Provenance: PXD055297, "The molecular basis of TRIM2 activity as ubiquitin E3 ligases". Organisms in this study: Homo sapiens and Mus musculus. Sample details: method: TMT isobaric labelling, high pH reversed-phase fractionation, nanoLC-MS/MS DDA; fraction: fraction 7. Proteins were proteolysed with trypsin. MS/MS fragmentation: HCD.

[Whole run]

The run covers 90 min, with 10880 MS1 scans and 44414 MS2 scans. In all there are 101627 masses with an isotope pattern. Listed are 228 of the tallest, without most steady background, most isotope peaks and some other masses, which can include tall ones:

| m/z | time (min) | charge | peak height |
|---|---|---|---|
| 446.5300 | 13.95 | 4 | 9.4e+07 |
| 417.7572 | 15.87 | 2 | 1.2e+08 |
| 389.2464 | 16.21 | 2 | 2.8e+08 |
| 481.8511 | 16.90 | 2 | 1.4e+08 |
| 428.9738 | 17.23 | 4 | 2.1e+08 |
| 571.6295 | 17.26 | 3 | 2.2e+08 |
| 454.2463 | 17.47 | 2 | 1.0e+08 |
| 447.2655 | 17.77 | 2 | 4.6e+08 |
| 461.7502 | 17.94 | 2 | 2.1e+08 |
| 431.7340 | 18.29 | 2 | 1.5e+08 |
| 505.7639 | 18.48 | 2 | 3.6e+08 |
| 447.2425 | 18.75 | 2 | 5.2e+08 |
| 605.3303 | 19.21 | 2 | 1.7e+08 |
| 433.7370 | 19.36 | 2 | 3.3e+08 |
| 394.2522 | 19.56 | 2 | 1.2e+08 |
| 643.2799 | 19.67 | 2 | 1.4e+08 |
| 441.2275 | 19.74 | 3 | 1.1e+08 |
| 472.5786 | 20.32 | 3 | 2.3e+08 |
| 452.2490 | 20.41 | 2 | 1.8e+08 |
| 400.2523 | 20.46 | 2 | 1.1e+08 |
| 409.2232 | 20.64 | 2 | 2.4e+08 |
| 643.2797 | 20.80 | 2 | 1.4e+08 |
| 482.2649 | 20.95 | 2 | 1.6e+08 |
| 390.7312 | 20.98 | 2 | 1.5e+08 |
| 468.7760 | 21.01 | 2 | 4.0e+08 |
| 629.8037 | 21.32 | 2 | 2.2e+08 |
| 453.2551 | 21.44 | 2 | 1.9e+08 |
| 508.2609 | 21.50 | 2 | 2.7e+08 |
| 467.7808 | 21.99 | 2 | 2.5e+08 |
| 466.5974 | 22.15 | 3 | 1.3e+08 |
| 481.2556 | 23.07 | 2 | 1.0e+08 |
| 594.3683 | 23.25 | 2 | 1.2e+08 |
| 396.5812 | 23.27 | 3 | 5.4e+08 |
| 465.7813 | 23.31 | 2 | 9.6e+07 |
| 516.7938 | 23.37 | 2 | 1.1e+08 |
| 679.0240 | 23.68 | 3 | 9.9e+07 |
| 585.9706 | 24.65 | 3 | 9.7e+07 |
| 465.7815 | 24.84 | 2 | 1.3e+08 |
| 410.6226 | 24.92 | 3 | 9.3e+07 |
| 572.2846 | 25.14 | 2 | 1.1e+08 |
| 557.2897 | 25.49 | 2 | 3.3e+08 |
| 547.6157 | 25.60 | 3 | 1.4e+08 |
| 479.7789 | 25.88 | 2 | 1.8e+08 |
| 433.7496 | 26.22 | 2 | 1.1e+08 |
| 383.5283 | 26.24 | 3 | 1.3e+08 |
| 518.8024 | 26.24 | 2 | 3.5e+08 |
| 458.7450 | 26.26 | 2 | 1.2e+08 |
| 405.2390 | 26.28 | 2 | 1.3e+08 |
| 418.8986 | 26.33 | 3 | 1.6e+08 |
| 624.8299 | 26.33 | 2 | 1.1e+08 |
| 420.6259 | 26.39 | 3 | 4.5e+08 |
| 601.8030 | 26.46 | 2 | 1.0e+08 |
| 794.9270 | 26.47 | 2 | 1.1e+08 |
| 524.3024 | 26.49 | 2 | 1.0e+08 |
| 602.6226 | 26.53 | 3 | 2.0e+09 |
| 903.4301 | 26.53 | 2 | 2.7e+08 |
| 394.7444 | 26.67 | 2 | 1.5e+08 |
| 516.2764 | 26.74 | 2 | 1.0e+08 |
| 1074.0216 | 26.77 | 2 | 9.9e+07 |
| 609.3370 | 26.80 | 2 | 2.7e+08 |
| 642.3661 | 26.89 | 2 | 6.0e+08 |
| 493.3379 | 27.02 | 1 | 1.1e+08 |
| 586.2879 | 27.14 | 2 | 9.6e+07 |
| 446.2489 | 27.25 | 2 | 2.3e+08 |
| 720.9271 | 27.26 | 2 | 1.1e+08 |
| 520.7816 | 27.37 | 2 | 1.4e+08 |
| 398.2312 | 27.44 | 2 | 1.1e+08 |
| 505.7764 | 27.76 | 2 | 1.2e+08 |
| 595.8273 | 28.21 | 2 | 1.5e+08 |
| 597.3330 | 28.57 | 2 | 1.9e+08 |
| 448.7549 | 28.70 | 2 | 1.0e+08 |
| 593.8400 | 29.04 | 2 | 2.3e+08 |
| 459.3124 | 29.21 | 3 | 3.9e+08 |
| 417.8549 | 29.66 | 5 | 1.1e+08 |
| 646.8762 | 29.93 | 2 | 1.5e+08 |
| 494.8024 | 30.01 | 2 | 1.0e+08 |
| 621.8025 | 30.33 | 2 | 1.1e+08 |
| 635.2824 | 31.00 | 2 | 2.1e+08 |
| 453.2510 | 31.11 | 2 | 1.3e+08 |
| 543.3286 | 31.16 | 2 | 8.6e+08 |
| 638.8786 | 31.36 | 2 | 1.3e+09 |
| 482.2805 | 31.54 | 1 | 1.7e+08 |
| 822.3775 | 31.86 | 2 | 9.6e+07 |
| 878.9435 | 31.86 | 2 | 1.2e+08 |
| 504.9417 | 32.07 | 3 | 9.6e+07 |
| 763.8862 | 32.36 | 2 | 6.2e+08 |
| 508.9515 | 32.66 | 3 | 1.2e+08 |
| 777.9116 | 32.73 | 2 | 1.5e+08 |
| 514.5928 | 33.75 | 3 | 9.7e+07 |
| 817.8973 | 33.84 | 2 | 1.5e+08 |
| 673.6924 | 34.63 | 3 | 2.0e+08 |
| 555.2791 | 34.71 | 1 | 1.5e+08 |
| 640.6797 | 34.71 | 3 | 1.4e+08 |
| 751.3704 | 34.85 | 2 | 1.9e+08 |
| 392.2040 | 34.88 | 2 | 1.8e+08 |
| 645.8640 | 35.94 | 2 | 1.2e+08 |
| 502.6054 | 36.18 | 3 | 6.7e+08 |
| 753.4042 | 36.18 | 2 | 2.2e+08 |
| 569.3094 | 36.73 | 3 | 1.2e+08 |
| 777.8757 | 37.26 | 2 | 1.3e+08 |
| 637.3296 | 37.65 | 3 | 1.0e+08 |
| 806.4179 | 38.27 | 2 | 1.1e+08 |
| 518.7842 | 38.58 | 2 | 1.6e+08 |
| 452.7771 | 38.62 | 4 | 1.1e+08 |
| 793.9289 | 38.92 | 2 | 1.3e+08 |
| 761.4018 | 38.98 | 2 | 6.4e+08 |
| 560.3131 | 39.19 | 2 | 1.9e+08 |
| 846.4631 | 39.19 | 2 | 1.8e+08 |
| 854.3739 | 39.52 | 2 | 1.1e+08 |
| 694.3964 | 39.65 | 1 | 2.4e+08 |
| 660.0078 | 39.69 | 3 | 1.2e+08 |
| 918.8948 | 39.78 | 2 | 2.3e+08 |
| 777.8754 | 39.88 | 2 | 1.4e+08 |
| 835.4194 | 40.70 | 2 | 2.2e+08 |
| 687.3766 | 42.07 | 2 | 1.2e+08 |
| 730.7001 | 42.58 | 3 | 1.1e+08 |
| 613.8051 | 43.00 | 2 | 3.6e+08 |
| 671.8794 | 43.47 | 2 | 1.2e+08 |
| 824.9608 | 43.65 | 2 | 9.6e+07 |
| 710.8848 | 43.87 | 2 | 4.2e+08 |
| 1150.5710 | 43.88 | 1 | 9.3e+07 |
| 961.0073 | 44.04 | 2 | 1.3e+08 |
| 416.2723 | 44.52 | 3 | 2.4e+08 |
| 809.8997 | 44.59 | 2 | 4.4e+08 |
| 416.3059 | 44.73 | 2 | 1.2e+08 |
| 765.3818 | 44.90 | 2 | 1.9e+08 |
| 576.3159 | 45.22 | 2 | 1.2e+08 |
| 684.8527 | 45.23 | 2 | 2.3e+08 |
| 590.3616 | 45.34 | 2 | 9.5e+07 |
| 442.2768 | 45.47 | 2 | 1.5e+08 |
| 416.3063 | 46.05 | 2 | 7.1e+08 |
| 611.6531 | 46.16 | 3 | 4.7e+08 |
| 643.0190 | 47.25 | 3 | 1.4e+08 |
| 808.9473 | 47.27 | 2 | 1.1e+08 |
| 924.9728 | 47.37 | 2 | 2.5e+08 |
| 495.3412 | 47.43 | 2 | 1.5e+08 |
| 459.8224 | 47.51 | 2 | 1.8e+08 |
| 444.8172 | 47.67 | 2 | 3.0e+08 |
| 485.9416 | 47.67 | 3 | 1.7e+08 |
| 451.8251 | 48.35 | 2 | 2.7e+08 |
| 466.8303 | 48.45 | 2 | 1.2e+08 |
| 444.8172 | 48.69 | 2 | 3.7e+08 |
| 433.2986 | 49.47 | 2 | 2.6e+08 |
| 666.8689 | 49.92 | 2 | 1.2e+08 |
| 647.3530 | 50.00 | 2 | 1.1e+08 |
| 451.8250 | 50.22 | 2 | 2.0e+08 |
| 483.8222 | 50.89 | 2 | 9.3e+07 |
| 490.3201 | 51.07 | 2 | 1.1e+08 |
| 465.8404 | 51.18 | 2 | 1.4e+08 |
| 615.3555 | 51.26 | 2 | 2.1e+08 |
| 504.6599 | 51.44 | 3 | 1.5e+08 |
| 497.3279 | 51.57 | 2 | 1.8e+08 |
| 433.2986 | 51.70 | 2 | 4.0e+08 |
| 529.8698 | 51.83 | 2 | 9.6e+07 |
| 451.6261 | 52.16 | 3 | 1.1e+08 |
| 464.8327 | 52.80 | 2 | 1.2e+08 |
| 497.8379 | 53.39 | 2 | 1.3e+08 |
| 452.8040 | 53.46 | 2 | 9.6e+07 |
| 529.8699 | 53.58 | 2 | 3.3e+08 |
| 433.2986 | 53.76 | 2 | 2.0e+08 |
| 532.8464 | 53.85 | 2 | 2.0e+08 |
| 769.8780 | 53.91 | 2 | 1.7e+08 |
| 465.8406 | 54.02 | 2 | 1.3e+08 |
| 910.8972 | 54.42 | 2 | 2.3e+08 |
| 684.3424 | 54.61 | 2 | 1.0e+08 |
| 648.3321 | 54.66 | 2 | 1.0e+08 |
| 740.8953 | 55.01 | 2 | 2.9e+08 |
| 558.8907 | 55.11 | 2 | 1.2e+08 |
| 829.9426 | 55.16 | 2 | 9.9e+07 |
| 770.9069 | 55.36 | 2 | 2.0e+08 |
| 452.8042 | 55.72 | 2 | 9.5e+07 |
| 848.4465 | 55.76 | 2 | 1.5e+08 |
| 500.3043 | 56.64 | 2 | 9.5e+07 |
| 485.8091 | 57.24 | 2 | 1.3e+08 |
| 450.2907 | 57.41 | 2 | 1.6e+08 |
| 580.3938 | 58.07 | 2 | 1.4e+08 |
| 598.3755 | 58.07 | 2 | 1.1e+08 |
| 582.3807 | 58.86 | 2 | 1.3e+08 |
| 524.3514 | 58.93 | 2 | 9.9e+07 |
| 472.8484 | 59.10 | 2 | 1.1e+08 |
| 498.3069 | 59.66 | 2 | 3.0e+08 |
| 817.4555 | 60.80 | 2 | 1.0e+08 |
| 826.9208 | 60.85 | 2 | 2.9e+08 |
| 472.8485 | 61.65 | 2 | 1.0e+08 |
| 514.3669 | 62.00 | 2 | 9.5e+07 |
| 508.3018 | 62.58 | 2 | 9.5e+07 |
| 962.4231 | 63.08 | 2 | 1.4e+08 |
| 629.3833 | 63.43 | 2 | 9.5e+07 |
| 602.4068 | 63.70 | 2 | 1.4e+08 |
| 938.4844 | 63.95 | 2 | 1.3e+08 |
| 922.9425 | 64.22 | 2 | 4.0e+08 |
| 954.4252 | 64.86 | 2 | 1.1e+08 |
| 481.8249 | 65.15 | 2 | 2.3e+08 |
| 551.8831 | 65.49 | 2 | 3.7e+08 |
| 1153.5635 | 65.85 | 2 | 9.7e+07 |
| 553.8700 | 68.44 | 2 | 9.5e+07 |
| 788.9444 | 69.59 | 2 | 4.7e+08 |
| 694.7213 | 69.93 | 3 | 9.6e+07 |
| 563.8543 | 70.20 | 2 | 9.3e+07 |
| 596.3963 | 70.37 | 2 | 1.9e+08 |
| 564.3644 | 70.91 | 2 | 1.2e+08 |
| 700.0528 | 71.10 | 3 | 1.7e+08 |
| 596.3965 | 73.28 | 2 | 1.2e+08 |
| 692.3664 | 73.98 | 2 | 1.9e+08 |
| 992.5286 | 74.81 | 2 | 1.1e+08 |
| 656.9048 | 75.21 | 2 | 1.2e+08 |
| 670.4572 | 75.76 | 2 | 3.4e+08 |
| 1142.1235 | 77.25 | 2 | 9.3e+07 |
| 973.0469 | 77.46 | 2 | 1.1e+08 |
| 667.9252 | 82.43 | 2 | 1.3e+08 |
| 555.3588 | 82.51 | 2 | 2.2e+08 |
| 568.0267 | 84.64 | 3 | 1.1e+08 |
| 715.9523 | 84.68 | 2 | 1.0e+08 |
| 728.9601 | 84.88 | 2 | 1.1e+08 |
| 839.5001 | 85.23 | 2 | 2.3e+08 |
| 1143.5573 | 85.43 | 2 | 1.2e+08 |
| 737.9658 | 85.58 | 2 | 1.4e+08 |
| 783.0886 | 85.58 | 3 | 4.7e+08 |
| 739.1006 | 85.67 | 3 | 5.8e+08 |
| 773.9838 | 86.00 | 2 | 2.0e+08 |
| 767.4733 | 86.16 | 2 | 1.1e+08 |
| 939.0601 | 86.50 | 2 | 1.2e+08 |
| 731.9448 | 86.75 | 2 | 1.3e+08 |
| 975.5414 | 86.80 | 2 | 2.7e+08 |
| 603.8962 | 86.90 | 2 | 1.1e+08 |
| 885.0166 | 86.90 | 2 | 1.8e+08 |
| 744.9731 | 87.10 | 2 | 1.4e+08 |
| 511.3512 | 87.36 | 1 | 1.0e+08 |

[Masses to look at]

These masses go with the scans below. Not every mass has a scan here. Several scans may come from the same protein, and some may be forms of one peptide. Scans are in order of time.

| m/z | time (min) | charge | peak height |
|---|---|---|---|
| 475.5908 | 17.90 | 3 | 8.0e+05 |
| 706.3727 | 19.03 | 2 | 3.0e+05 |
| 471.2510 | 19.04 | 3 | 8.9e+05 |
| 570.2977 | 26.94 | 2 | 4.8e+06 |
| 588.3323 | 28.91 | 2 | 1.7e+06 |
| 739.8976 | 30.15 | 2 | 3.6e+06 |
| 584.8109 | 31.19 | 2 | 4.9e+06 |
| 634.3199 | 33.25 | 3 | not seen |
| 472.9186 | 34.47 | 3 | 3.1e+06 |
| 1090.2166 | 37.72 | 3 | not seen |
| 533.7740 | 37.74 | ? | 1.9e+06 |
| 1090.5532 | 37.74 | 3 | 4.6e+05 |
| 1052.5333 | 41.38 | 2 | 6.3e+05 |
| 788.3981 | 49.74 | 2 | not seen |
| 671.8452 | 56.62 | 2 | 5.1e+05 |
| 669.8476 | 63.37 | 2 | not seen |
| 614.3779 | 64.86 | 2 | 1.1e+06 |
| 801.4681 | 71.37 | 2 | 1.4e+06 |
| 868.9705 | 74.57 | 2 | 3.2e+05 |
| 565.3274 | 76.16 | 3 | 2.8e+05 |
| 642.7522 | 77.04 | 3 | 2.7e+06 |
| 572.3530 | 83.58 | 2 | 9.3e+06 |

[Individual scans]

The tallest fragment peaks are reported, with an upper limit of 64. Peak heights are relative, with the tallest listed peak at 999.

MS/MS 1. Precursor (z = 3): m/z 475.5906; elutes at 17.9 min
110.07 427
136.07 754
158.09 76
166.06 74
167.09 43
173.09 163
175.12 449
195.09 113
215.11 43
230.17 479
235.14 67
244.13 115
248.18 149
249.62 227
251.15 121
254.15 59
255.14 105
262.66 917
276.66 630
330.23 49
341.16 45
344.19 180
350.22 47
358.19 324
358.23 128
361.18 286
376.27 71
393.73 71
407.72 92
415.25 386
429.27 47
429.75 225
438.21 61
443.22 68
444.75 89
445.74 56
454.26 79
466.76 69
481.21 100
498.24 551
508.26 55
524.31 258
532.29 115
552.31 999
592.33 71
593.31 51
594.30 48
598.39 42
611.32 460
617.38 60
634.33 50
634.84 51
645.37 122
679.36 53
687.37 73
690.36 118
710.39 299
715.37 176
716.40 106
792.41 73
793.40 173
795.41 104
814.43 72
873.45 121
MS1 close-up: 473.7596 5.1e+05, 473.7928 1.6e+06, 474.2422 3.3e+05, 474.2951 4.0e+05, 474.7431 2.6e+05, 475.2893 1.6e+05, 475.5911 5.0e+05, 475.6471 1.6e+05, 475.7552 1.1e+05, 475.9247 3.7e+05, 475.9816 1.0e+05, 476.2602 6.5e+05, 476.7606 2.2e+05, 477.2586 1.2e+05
Fragment ions: 175.12 y_1 +R | 361.18 y_3 +GE | 498.24 y_4 +H | 249.62 y_4^2+ | 611.32 y_5 +I | 710.39 y_6 +V | 873.45 y_7 +Y | 358.23 b_1 +(tmt)-Q | 415.25 b_2 +G | 552.31 b_3 +H | 276.66 b_3^2+ | 715.37 b_4 +Y | 358.19 b_4^2+ | 814.43 b_5 +V | 407.72 b_5^2+ | 158.09 y_1-NH3 | 481.21 y_4-NH3 | 593.31 y_5-H2O | 594.30 y_5-NH3 | 330.23 a_1 | 524.31 a_3 | 687.37 a_4 | 167.09 internal-GH-CO | 195.09 internal-GH | 251.15 internal-IH | 350.22 internal-VIH | 110.07 Imm-H | 136.07 Imm-Y | 230.17 tag ion
Proposed peptide: (tmt)-QGHYVIHGER
Confidence: almost certain
Close rivals: -

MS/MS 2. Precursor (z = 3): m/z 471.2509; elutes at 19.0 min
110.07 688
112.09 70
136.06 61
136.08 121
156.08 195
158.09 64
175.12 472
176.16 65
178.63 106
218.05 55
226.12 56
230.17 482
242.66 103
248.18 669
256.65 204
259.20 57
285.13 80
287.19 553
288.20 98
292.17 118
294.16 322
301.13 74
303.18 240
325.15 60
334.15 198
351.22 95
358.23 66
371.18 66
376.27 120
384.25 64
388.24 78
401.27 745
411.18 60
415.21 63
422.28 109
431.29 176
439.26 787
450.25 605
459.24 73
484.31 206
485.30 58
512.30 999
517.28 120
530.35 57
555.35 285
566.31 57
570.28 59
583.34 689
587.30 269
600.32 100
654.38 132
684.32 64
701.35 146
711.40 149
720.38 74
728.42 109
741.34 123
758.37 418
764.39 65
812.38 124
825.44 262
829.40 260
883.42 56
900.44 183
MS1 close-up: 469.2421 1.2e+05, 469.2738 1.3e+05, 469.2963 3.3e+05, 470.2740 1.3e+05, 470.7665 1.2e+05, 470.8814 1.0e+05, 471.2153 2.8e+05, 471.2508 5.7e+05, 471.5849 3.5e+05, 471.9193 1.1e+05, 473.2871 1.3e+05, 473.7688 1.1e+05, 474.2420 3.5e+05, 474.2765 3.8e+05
Fragment ions: 175.12 y_1 +R | 303.18 y_2 +Q | 450.25 y_3 +F | 587.30 y_4 +H | 294.16 y_4^2+ | 701.35 y_5 +N | 758.37 y_6 +G | 829.40 y_7 +A | 415.21 y_7^2+ | 900.44 y_8 +A | 287.19 b_1 +(tmt)-G | 384.25 b_2 +P | 512.30 b_3 +Q | 583.34 b_4 +A | 654.38 b_5 +A | 711.40 b_6 +G | 825.44 b_7 +N | 158.09 y_1-NH3 | 570.28 y_4-NH3 | 684.32 y_5-NH3 | 741.34 y_6-NH3 | 371.18 y_6-NH3^2+ | 812.38 y_7-NH3 | 883.42 y_8-NH3 | 566.31 b_4-NH3 | 259.20 a_1 | 484.31 a_3 | 555.35 a_4 | 226.12 internal-PQ | 285.13 internal-HF | 110.07 Imm-H | 112.09 Imm-R-NH3 | 230.17 tag ion
Proposed peptide: (tmt)-GPQAAGNHFQR
Confidence: almost certain
Close rivals: -

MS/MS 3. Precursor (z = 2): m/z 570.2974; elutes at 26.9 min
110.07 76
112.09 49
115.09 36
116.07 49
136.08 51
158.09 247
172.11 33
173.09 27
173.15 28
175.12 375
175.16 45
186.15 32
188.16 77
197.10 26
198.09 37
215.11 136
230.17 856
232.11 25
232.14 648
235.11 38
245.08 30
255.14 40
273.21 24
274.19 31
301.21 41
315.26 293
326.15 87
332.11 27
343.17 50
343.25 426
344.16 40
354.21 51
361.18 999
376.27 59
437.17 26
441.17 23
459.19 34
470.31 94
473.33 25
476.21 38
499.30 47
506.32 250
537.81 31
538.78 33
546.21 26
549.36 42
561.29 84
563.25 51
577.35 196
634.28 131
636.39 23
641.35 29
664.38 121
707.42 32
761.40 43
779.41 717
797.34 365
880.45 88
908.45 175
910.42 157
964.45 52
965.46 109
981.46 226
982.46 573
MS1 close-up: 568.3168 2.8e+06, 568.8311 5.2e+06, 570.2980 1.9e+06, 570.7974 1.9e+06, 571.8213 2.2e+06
Fragment ions: 175.12 y_1 +R | 232.14 y_2 +G | 361.18 y_3 +E | 476.21 y_4 +D | 563.25 y_5 +S | 634.28 y_6 +A | 797.34 y_7 +Y | 343.25 b_1 +(tmt)-I | 506.32 b_2 +Y | 577.35 b_3 +A | 664.38 b_4 +S | 779.41 b_5 +D | 908.45 b_6 +E | 158.09 y_1-NH3 | 215.11 y_2-NH3 | 343.17 y_3-H2O | 344.16 y_3-NH3 | 546.21 y_5-NH3 | 761.40 b_5-H2O | 315.26 a_1 | 549.36 a_3 | 636.39 a_4 | 880.45 a_6 | 561.29 precursor-H2O^2+ | 235.11 internal-YA | 245.08 internal-DE | 332.11 internal-SDE | 437.17 internal-YASD | 112.09 Imm-R-NH3 | 136.08 Imm-Y | 230.17 tag ion
Proposed peptide: (tmt)-IYASDEGR
Confidence: almost certain
Close rivals: -

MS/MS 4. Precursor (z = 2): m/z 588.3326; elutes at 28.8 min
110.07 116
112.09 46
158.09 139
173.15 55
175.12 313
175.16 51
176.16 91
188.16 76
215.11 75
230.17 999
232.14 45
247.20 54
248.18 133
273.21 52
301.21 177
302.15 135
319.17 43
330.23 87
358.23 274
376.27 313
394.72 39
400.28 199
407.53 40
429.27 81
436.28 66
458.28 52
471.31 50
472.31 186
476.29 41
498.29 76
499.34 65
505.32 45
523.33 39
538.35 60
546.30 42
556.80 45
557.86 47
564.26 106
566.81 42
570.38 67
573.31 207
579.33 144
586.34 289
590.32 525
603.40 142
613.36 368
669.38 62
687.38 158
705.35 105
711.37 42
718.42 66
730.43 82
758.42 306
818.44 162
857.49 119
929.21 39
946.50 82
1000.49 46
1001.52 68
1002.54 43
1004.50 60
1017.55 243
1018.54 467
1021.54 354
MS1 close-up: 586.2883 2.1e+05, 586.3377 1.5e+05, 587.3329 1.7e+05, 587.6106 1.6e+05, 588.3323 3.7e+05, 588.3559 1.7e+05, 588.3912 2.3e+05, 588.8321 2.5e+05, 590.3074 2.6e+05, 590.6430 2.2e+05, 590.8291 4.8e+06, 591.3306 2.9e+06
Fragment ions: 175.12 y_1 +R | 232.14 y_2 +G | 319.17 y_3 +S | 590.32 y_6 +TAV | 705.35 y_7 +D | 818.44 y_8 +L | 358.23 b_1 +(tmt)-Q | 471.31 b_2 +L | 586.34 b_3 +D | 687.38 b_4 +T | 758.42 b_5 +A | 857.49 b_6 +V | 158.09 y_1-NH3 | 215.11 y_2-NH3 | 302.15 y_3-NH3 | 573.31 y_6-NH3 | 669.38 b_4-H2O | 330.23 a_1 | 730.43 a_5 | 579.33 precursor-H2O^2+ | 112.09 Imm-R-NH3 | 230.17 tag ion
Proposed peptide: (tmt)-QLDTAVSGR
Confidence: almost certain
Close rivals: -

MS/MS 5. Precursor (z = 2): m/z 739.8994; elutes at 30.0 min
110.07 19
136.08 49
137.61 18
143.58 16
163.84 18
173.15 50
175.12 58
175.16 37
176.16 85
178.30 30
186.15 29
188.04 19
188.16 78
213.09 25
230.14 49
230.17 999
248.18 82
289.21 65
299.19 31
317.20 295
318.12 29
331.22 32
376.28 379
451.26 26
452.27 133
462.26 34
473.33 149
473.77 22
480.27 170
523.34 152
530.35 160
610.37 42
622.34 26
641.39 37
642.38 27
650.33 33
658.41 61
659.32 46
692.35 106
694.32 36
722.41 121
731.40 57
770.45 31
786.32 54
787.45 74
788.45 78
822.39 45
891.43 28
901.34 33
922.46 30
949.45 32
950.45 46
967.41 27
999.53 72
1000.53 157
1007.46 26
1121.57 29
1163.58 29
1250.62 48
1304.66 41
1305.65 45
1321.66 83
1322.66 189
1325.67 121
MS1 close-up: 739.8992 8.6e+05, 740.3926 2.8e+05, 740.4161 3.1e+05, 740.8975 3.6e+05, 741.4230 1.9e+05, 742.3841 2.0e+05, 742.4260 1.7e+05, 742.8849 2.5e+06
Fragment ions: 376.28 y_1 +K(tmt) | 473.33 y_2 +P | 530.35 y_3 +G | 658.41 y_4 +Q | 787.45 y_5 +E | 999.53 y_7 +PD | 317.20 b_1 +(tmt)-S | 480.27 b_2 +Y | 692.35 b_4 +PD | 949.45 b_6 +EQ | 641.39 y_4-NH3 | 462.26 b_2-H2O | 289.21 a_1 | 452.27 a_2 | 731.40 precursor-NH3^2+ | 136.08 Imm-Y | 230.17 tag ion
Proposed peptide: (tmt)-SYPDEQGPK(tmt)
Confidence: almost certain
Close rivals: -

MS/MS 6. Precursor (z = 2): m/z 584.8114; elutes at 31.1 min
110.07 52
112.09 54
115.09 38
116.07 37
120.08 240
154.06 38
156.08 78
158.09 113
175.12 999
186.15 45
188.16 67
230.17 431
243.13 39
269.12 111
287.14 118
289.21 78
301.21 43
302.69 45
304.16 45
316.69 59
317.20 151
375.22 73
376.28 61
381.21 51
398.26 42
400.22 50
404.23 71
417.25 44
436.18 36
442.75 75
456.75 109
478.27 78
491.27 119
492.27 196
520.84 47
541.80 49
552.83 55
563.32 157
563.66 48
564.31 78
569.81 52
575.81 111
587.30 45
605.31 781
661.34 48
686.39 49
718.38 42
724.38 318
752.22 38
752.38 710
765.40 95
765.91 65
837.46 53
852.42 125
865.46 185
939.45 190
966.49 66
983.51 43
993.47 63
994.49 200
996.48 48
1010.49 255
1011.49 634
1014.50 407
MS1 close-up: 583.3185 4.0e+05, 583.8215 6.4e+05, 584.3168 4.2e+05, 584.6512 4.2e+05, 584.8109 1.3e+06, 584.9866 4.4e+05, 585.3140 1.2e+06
Fragment ions: 175.12 y_1 +R | 304.16 y_2 +E | 417.25 y_3 +I | 564.31 y_4 +F | 852.42 y_7 +SSN | 317.20 b_1 +(tmt)-S | 404.23 b_2 +S | 491.27 b_3 +S | 605.31 b_4 +N | 752.38 b_5 +F | 865.46 b_6 +I | 158.09 y_1-NH3 | 287.14 y_2-NH3 | 400.22 y_3-NH3 | 587.30 b_4-H2O | 289.21 a_1 | 724.38 a_5 | 837.46 a_6 | 575.81 precursor-H2O^2+ | 243.13 internal-IE | 436.18 internal-SSNF | 112.09 Imm-R-NH3 | 120.08 Imm-F | 230.17 tag ion
Proposed peptide: (tmt)-SSSNFIER
Confidence: almost certain
Close rivals: -

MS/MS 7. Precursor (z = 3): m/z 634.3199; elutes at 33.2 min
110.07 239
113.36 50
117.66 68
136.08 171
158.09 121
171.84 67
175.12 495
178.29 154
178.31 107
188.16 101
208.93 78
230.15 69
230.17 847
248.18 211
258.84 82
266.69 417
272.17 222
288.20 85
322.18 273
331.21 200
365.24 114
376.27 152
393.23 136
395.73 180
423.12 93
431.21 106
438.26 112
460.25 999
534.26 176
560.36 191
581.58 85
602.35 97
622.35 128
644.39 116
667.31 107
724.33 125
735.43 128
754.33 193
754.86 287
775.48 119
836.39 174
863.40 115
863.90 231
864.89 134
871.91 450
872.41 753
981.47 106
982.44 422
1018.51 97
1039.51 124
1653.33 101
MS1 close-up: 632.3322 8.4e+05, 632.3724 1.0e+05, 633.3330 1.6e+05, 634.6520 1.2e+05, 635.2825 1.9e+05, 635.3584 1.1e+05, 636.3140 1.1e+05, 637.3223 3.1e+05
Fragment ions: 175.12 y_1 +R | 266.69 y_2^2+ +K(tmt) | 331.21 y_3^2+ +E | 395.73 y_4^2+ +E | 460.25 y_5^2+ +E | 754.86 y_10^2+ | 393.23 b_1 +(tmt)-Y | 667.31 b_3 +C(cam)N | 754.33 b_4 +S | 982.44 b_6 +LD | 863.90 b_10^2+ | 158.09 y_1-NH3 | 644.39 y_3-NH3 | 365.24 a_1 | 136.08 Imm-Y | 230.17 tag ion
Proposed peptide: (tmt)-YC(cam)NSLDEEEK(tmt)R
Confidence: almost certain
Close rivals: -

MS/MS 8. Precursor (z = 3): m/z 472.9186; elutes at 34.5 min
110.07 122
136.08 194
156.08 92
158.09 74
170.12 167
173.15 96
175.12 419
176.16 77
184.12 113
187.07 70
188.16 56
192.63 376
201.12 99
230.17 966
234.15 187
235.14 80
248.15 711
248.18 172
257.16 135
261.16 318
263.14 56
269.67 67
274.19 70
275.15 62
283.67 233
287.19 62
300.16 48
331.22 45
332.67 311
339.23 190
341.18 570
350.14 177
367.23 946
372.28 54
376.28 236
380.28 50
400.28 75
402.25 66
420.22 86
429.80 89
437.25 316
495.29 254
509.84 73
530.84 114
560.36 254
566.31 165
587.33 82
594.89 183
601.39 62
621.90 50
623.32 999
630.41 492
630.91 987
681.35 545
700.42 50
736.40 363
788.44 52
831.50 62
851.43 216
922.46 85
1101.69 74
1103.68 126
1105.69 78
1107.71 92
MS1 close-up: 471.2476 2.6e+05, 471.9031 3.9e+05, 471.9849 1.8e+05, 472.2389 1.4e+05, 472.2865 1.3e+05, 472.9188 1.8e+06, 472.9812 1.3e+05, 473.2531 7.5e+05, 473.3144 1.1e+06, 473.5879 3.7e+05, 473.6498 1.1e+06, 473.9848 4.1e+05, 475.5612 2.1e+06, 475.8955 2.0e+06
Fragment ions: 175.12 y_1 +R | 274.19 y_2 +V | 437.25 y_3 +Y | 623.32 y_5 +GE | 736.40 y_6 +I | 851.43 y_7 +D | 922.46 y_8 +A | 367.23 b_1 +(tmt)-H | 184.12 b_1^2+ | 495.29 b_2 +Q | 248.15 b_2^2+ | 283.67 b_3^2+ +A | 681.35 b_4 +D | 341.18 b_4^2+ | 158.09 y_1-NH3 | 257.16 y_2-NH3 | 420.22 y_3-NH3 | 275.15 b_3-NH3^2+ | 332.67 b_4-NH3^2+ | 339.23 a_1 | 187.07 internal-AD | 235.14 internal-YV-CO | 263.14 internal-YV | 300.16 internal-ADI | 350.14 internal-GEY | 110.07 Imm-H | 136.08 Imm-Y | 230.17 tag ion
Proposed peptide: (tmt)-HQADIGEYVR
Confidence: almost certain
Close rivals: -

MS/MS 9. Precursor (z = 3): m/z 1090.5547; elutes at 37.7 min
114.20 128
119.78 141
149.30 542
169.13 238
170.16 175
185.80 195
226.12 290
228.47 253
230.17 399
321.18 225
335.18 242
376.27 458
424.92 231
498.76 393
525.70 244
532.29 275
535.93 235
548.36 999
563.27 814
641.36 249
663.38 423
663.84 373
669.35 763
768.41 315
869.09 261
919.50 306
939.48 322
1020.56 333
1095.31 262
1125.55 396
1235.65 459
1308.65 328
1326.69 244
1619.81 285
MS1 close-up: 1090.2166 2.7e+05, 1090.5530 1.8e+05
Fragment ions: 376.27 y_1 +K(tmt) | 548.36 y_3 +TA | 663.38 y_4 +D | 919.50 y_6 +QQ | 1020.56 y_7 +T | 1235.65 y_10 +SGA | 532.29 b_3 +(tmt)-TSN | 669.35 b_4 +H | 335.18 b_4^2+ | 768.41 b_5 +V | 939.48 b_7 +GN | 498.76 b_8^2+ +G | 1125.55 b_9 +E | 563.27 b_9^2+ | 1308.65 b_11-NH3 | 641.36 a_4 | 226.12 internal-PQ | 230.17 tag ion
Proposed peptide: (tmt)-TSNHVGNGEISPVEPQGTSGATQQDTAK(tmt) isolated at M+1
Confidence: highly likely
Close rivals: -

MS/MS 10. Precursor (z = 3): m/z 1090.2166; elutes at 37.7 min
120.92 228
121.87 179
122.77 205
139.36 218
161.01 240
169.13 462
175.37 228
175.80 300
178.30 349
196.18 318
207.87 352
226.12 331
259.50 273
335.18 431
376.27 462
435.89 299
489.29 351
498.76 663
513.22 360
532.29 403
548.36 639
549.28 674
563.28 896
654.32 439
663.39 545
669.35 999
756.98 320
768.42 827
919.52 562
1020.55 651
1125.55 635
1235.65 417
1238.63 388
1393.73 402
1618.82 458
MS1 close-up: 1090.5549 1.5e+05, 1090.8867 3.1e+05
Fragment ions: 376.27 y_1 +K(tmt) | 548.36 y_3 +TA | 663.39 y_4 +D | 919.52 y_6 +QQ | 1020.55 y_7 +T | 1235.65 y_10 +SGA | 1393.73 y_12 +GT | 1618.82 y_14 +PQ | 532.29 b_3 +(tmt)-TSN | 669.35 b_4 +H | 335.18 b_4^2+ | 768.42 b_5 +V | 498.76 b_8^2+ +GNG | 1125.55 b_9 +E | 563.28 b_9^2+ | 1238.63 b_10 +I | 654.32 b_11-H2O^2+ | 226.12 internal-PQ
Proposed peptide: (tmt)-TSNHVGNGEISPVEPQGTSGATQQDTAK(tmt)
Confidence: almost certain
Close rivals: -

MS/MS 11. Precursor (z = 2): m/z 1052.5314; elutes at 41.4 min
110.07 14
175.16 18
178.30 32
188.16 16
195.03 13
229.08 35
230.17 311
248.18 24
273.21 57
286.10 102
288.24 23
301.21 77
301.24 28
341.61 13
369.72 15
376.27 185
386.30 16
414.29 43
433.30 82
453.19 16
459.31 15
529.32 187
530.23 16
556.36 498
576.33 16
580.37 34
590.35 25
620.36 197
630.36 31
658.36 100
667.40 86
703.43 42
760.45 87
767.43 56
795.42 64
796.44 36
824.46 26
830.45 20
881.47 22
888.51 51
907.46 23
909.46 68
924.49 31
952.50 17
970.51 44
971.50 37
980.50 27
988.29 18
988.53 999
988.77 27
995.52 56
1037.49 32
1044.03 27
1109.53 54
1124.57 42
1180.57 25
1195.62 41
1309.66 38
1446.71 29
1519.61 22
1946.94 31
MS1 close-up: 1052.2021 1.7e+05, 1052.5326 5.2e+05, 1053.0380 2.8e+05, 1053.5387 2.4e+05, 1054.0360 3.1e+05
Fragment ions: 376.27 y_1 +K(tmt) | 433.30 y_2 +G | 580.37 y_3 +F | 667.40 y_4 +S | 796.44 y_5 +E | 924.49 y_6 +Q | 995.52 y_7 +A | 1124.57 y_8 +E | 1195.62 y_9 +A | 1309.66 y_10 +N | 1446.71 y_11 +H | 301.21 b_1 +(tmt)-A | 414.29 b_2 +I | 529.32 b_3 +D | 658.36 b_4 +E | 795.42 b_5 +H | 909.46 b_6 +N | 980.50 b_7 +A | 1109.53 b_8 +E | 1180.57 b_9 +A | 907.46 y_6-NH3 | 273.21 a_1 | 386.30 a_2 | 630.36 a_4 | 767.43 a_5 | 881.47 a_6 | 952.50 a_7 | 1044.03 precursor-NH3^2+ | 110.07 Imm-H | 230.17 tag ion
Proposed peptide: (tmt)-AIDEHNAEAQESFGK(tmt)
Confidence: highly likely
Close rivals: -

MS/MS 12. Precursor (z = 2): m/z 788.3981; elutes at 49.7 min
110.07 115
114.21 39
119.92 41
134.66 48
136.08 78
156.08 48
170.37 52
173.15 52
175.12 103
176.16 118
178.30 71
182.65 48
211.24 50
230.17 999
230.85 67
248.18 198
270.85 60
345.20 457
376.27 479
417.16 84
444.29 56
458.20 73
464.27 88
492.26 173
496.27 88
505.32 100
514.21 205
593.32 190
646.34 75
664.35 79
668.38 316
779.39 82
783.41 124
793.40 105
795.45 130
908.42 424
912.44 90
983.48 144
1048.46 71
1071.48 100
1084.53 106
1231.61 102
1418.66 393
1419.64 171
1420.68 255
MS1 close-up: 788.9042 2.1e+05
Fragment ions: 376.27 y_1 +K(tmt) | 505.32 y_2 +E | 668.38 y_3 +Y | 783.41 y_4 +D | 912.44 y_5 +E | 983.48 y_6 +A | 1084.53 y_7 +T | 1231.61 y_8 +F | 345.20 b_1 +(tmt)-D | 492.26 b_2 +F | 593.32 b_3 +T | 664.35 b_4 +A | 793.40 b_5 +E | 908.42 b_6 +D | 1071.48 b_7 +Y | 646.34 b_4-H2O | 464.27 a_2 | 779.39 precursor-H2O^2+ | 417.16 internal-TAED | 136.08 Imm-Y | 230.17 tag ion
Proposed peptide: (tmt)-DFTAEDYEK(tmt)
Confidence: almost certain
Close rivals: -

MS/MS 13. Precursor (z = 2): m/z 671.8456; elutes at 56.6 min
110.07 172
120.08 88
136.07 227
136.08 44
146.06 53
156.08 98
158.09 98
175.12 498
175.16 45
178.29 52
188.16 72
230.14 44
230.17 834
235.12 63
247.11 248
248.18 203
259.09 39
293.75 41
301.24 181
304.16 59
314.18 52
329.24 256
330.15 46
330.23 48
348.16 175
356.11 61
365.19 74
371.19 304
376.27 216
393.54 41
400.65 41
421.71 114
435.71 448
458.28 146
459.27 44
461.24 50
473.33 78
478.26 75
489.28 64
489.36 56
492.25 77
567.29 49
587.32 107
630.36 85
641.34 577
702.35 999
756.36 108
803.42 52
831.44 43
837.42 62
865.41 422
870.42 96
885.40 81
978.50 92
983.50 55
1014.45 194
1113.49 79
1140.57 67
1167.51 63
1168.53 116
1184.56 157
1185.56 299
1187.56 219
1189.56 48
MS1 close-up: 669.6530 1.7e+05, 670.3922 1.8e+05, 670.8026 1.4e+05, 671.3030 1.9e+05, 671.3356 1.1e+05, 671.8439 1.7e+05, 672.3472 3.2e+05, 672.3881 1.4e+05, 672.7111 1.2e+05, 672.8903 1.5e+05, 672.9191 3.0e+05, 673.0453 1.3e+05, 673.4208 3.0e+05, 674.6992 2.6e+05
Fragment ions: 175.12 y_1 +R | 365.19 y_2 +W(kyn) | 641.34 y_4 +YL | 756.36 y_5 +D | 885.40 y_6 +E | 1014.45 y_7 +E | 329.24 b_1 +(tmt)-V | 458.28 b_2 +E | 587.32 b_3 +E | 702.35 b_4 +D | 865.41 b_5 +Y | 158.09 y_1-NH3 | 348.16 y_2-NH3 | 461.24 y_3-NH3 | 301.24 a_1 | 304.16 internal-LW(kyn) | 136.07 Imm-Y | 230.17 tag ion
Proposed peptide: (tmt)-VEEDYLW(kyn)R
Confidence: highly likely
Close rivals: -

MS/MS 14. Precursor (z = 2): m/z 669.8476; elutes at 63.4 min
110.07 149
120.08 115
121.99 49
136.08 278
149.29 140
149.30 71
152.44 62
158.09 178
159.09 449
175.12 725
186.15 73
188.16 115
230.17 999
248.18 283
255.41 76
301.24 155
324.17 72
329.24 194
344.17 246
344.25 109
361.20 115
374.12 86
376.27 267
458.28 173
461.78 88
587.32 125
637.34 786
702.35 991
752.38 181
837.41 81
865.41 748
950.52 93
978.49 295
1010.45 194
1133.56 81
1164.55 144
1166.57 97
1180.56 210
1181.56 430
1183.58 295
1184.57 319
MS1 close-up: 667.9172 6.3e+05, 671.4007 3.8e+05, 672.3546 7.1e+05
Against scan 13, this peptide measures about 4.00 Da lighter. Recurring here: that scan's b_1, b_2, b_3, b_4, b_5 and y_1. Shifted by that mass: scan 13's y_2 to 361.20, y_4 to 637.34, y_5 to 752.38, y_7 to 1010.45.
Fragment ions: 175.12 y_1 +R | 361.20 y_2 +W | 637.34 y_4 +YL | 752.38 y_5 +D | 1010.45 y_7 +EE | 329.24 b_1 +(tmt)-V | 458.28 b_2 +E | 587.32 b_3 +E | 702.35 b_4 +D | 865.41 b_5 +Y | 978.49 b_6 +L | 158.09 y_1-NH3 | 344.17 y_2-NH3 | 301.24 a_1 | 374.12 internal-EED | 136.08 Imm-Y | 159.09 Imm-W | 230.17 tag ion
Proposed peptide: (tmt)-VEEDYLWR
Confidence: almost certain
Close rivals: -

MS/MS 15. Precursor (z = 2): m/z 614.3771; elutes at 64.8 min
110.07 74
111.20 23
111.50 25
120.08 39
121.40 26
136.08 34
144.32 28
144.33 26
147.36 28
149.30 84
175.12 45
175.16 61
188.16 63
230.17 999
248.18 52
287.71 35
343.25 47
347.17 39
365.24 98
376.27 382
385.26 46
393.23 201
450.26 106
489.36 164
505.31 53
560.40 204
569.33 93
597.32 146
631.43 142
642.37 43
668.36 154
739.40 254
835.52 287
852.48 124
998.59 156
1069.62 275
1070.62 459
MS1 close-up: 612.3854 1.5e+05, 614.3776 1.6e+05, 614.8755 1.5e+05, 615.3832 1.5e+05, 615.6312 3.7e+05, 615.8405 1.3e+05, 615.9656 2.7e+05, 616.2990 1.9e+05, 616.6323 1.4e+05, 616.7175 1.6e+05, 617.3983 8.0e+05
Fragment ions: 376.27 y_1 +K(tmt) | 489.36 y_2 +L | 560.40 y_3 +A | 631.43 y_4 +A | 835.52 y_6 +GF | 393.23 b_1 +(tmt)-Y | 450.26 b_2 +G | 597.32 b_3 +F | 668.36 b_4 +A | 739.40 b_5 +A | 852.48 b_6 +L | 365.24 a_1 | 569.33 a_3 | 347.17 internal-GFAA | 120.08 Imm-F | 136.08 Imm-Y | 230.17 tag ion
Proposed peptide: (tmt)-YGFAALK(tmt)
Confidence: almost certain
Close rivals: -

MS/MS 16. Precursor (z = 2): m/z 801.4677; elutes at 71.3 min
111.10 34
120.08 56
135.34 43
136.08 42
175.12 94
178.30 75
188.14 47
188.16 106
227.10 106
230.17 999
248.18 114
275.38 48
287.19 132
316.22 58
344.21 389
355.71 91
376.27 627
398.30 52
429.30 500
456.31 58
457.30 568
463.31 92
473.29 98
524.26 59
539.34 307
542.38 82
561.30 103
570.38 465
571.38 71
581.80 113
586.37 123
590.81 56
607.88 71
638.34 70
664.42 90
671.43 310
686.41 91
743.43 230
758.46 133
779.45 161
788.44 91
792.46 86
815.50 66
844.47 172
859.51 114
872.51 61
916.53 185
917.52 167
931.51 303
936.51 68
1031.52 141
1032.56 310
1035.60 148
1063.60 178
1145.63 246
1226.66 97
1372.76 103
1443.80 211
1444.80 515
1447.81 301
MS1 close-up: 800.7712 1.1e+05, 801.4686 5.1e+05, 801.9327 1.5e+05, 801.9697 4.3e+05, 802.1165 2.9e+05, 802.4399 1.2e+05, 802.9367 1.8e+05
Fragment ions: 376.27 y_1 +K(tmt) | 539.34 y_2 +Y | 686.41 y_3 +F | 743.43 y_4 +G | 844.47 y_5 +T | 931.51 y_6 +S | 1032.56 y_7 +T | 1145.63 y_8 +L | 287.19 b_1 +(tmt)-G | 344.21 b_2 +G | 457.30 b_3 +I | 570.38 b_4 +L | 671.43 b_5 +T | 758.46 b_6 +S | 859.51 b_7 +T | 916.53 b_8 +G | 1063.60 b_9 +F | 1226.66 b_10 +Y | 316.22 a_2 | 429.30 a_3 | 542.38 a_4 | 1035.60 a_9 | 792.46 precursor-H2O^2+ | 120.08 Imm-F | 136.08 Imm-Y | 230.17 tag ion
Proposed peptide: (tmt)-GGILTSTGFYK(tmt)
Confidence: almost certain
Close rivals: -

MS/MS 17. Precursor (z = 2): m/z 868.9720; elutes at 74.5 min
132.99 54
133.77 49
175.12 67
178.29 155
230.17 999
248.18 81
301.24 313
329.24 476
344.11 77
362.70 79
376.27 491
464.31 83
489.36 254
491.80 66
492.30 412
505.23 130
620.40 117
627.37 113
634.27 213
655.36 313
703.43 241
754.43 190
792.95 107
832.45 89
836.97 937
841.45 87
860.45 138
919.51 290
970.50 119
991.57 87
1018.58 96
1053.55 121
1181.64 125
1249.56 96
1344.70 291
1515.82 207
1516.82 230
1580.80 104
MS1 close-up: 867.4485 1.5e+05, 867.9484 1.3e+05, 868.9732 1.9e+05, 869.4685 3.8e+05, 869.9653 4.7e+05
Fragment ions: 376.27 y_1 +K(tmt) | 489.36 y_2 +L | 620.40 y_3 +M | 329.24 b_1 +(tmt)-V | 492.30 b_2 +Y | 655.36 b_3 +Y | 754.43 b_4 +V | 970.50 b_6 +SE | 703.43 y_4-CH4SO | 919.51 y_6-CH4SO | 1018.58 y_7-CH4SO | 1181.64 y_8-CH4SO | 1344.70 y_9-CH4SO | 301.24 a_1 | 464.31 a_2 | 627.37 a_3 | 836.97 precursor-CH4SO^2+ | 860.45 precursor-NH3^2+ | 230.17 tag ion
Proposed peptide: (tmt)-VYYVSEM(ox)MLK(tmt)
Confidence: highly likely
Close rivals: -

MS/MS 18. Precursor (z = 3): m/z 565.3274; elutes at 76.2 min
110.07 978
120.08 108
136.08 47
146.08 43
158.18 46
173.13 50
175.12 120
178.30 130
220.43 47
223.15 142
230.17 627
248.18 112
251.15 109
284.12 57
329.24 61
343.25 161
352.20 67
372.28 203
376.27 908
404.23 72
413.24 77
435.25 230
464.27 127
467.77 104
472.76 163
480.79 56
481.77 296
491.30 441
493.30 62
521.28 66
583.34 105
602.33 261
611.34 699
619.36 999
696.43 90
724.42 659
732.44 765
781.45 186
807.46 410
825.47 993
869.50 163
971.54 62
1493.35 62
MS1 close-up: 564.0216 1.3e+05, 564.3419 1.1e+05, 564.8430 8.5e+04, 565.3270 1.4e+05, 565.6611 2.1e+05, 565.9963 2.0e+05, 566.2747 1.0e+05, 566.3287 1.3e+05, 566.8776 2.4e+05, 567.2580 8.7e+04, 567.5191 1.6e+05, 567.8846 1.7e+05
Fragment ions: 376.27 y_1 +K(tmt) | 491.30 y_2 +D | 619.36 y_3 +Q | 732.44 y_4 +L | 869.50 y_5 +H | 435.25 y_5^2+ | 464.27 b_2 +(tmt)-FS | 611.34 b_3 +F | 724.42 b_4 +I | 825.47 b_5 +T | 481.77 b_6^2+ +H | 602.33 b_8^2+ +LQ | 807.46 b_5-H2O | 472.76 b_6-H2O^2+ | 583.34 a_3 | 696.43 a_4 | 223.15 internal-HL-CO | 251.15 internal-HL | 110.07 Imm-H | 120.08 Imm-F | 230.17 tag ion
Proposed peptide: (tmt)-FSFITHLQDK(tmt)
Confidence: almost certain
Close rivals: -

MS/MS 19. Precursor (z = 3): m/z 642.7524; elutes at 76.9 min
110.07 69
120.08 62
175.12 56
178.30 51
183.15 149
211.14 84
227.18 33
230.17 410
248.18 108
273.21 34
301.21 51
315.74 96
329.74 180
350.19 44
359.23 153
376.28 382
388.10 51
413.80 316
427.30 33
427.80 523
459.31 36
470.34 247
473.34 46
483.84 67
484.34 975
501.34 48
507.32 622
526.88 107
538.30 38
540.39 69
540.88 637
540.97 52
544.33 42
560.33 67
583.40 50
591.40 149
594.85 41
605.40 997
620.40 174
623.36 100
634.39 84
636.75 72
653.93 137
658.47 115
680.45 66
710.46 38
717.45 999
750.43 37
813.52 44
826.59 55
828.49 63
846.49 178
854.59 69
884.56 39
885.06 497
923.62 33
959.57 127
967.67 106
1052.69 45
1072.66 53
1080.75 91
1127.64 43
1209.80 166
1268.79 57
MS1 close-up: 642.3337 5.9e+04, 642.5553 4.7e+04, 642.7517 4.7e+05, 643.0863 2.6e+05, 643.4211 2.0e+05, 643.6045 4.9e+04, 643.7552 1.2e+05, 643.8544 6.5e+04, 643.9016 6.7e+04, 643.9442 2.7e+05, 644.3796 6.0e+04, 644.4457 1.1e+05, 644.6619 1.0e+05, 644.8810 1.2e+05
Fragment ions: none
Proposed peptide: unknown

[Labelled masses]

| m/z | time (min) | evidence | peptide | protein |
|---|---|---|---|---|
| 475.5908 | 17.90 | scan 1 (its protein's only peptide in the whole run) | (tmt)-QGHYVIHGER | Spred3 (rests on one peptide) |
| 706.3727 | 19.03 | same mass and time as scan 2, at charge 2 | (tmt)-GPQAAGNHFQR | Arid2 |
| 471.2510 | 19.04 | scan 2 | (tmt)-GPQAAGNHFQR | Arid2 |
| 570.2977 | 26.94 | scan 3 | (tmt)-IYASDEGR | Ppip5k2 (or a close relative) |
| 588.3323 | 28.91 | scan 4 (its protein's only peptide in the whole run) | (tmt)-QLDTAVSGR | Lrp12 (rests on one peptide) |
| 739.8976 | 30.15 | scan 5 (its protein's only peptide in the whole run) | (tmt)-SYPDEQGPK(tmt) | Cercam (rests on one peptide) |
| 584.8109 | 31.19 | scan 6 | (tmt)-SSSNFIER | Zmym2 |
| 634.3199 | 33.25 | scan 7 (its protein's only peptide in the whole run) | (tmt)-YC(cam)NSLDEEEK(tmt)R | Prickle2 (rests on one peptide) |
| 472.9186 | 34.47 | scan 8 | (tmt)-HQADIGEYVR | Nip7 |
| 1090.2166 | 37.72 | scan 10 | (tmt)-TSNHVGNGEISPVEPQGTSGATQQDTAK(tmt) | Arid2 |
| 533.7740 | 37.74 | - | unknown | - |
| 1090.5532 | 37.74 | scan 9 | (tmt)-TSNHVGNGEISPVEPQGTSGATQQDTAK(tmt) isolated at M+1 | Arid2 |
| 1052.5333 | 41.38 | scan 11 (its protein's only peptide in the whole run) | (tmt)-AIDEHNAEAQESFGK(tmt) | Kif11 (rests on one peptide) |
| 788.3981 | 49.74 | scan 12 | (tmt)-DFTAEDYEK(tmt) | Ppip5k2 |
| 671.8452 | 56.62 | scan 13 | (tmt)-VEEDYLW(kyn)R | Zmym2 |
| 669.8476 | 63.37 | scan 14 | (tmt)-VEEDYLWR | Zmym2 |
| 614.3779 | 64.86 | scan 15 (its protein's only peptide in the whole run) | (tmt)-YGFAALK(tmt) | Large1 (rests on one peptide) |
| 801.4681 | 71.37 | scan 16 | (tmt)-GGILTSTGFYK(tmt) | Arid2 |
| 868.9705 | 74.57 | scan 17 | (tmt)-VYYVSEM(ox)MLK(tmt) | Nip7 |
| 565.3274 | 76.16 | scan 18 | (tmt)-FSFITHLQDK(tmt) | Arid2 |
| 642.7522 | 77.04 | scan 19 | unknown | - |
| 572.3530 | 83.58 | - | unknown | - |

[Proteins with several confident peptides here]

- Scans 2, 9, 10, 16 and 18: 4 peptides of AT-rich interactive domain-containing protein 2 (Arid2, E9Q7E2). These scans cover residues 559-569, 642-652, 1375-1402 and 1674-1683 of its 1828 residues.
- Scans 3 and 12: 2 peptides of Inositol hexakisphosphate and diphosphoinositol-pentakisphosphate kinase 2 (Ppip5k2, Q6ZQB6). These scans cover residues 568-575 and 638-646 of its 1129 residues. 1 of the peptides could also come from a close relative.
- Scans 6, 13 and 14: 2 peptides of Zinc finger MYM-type protein 2 (Zmym2, Q9CU65). These scans cover residues 134-141 and 1195-1202 of its 1376 residues.
- Scans 8 and 17: 2 peptides of 60S ribosome subunit biogenesis protein NIP7 homolog (Nip7, Q9CXK8). These scans cover residues 44-53 and 165-174 of its 180 residues.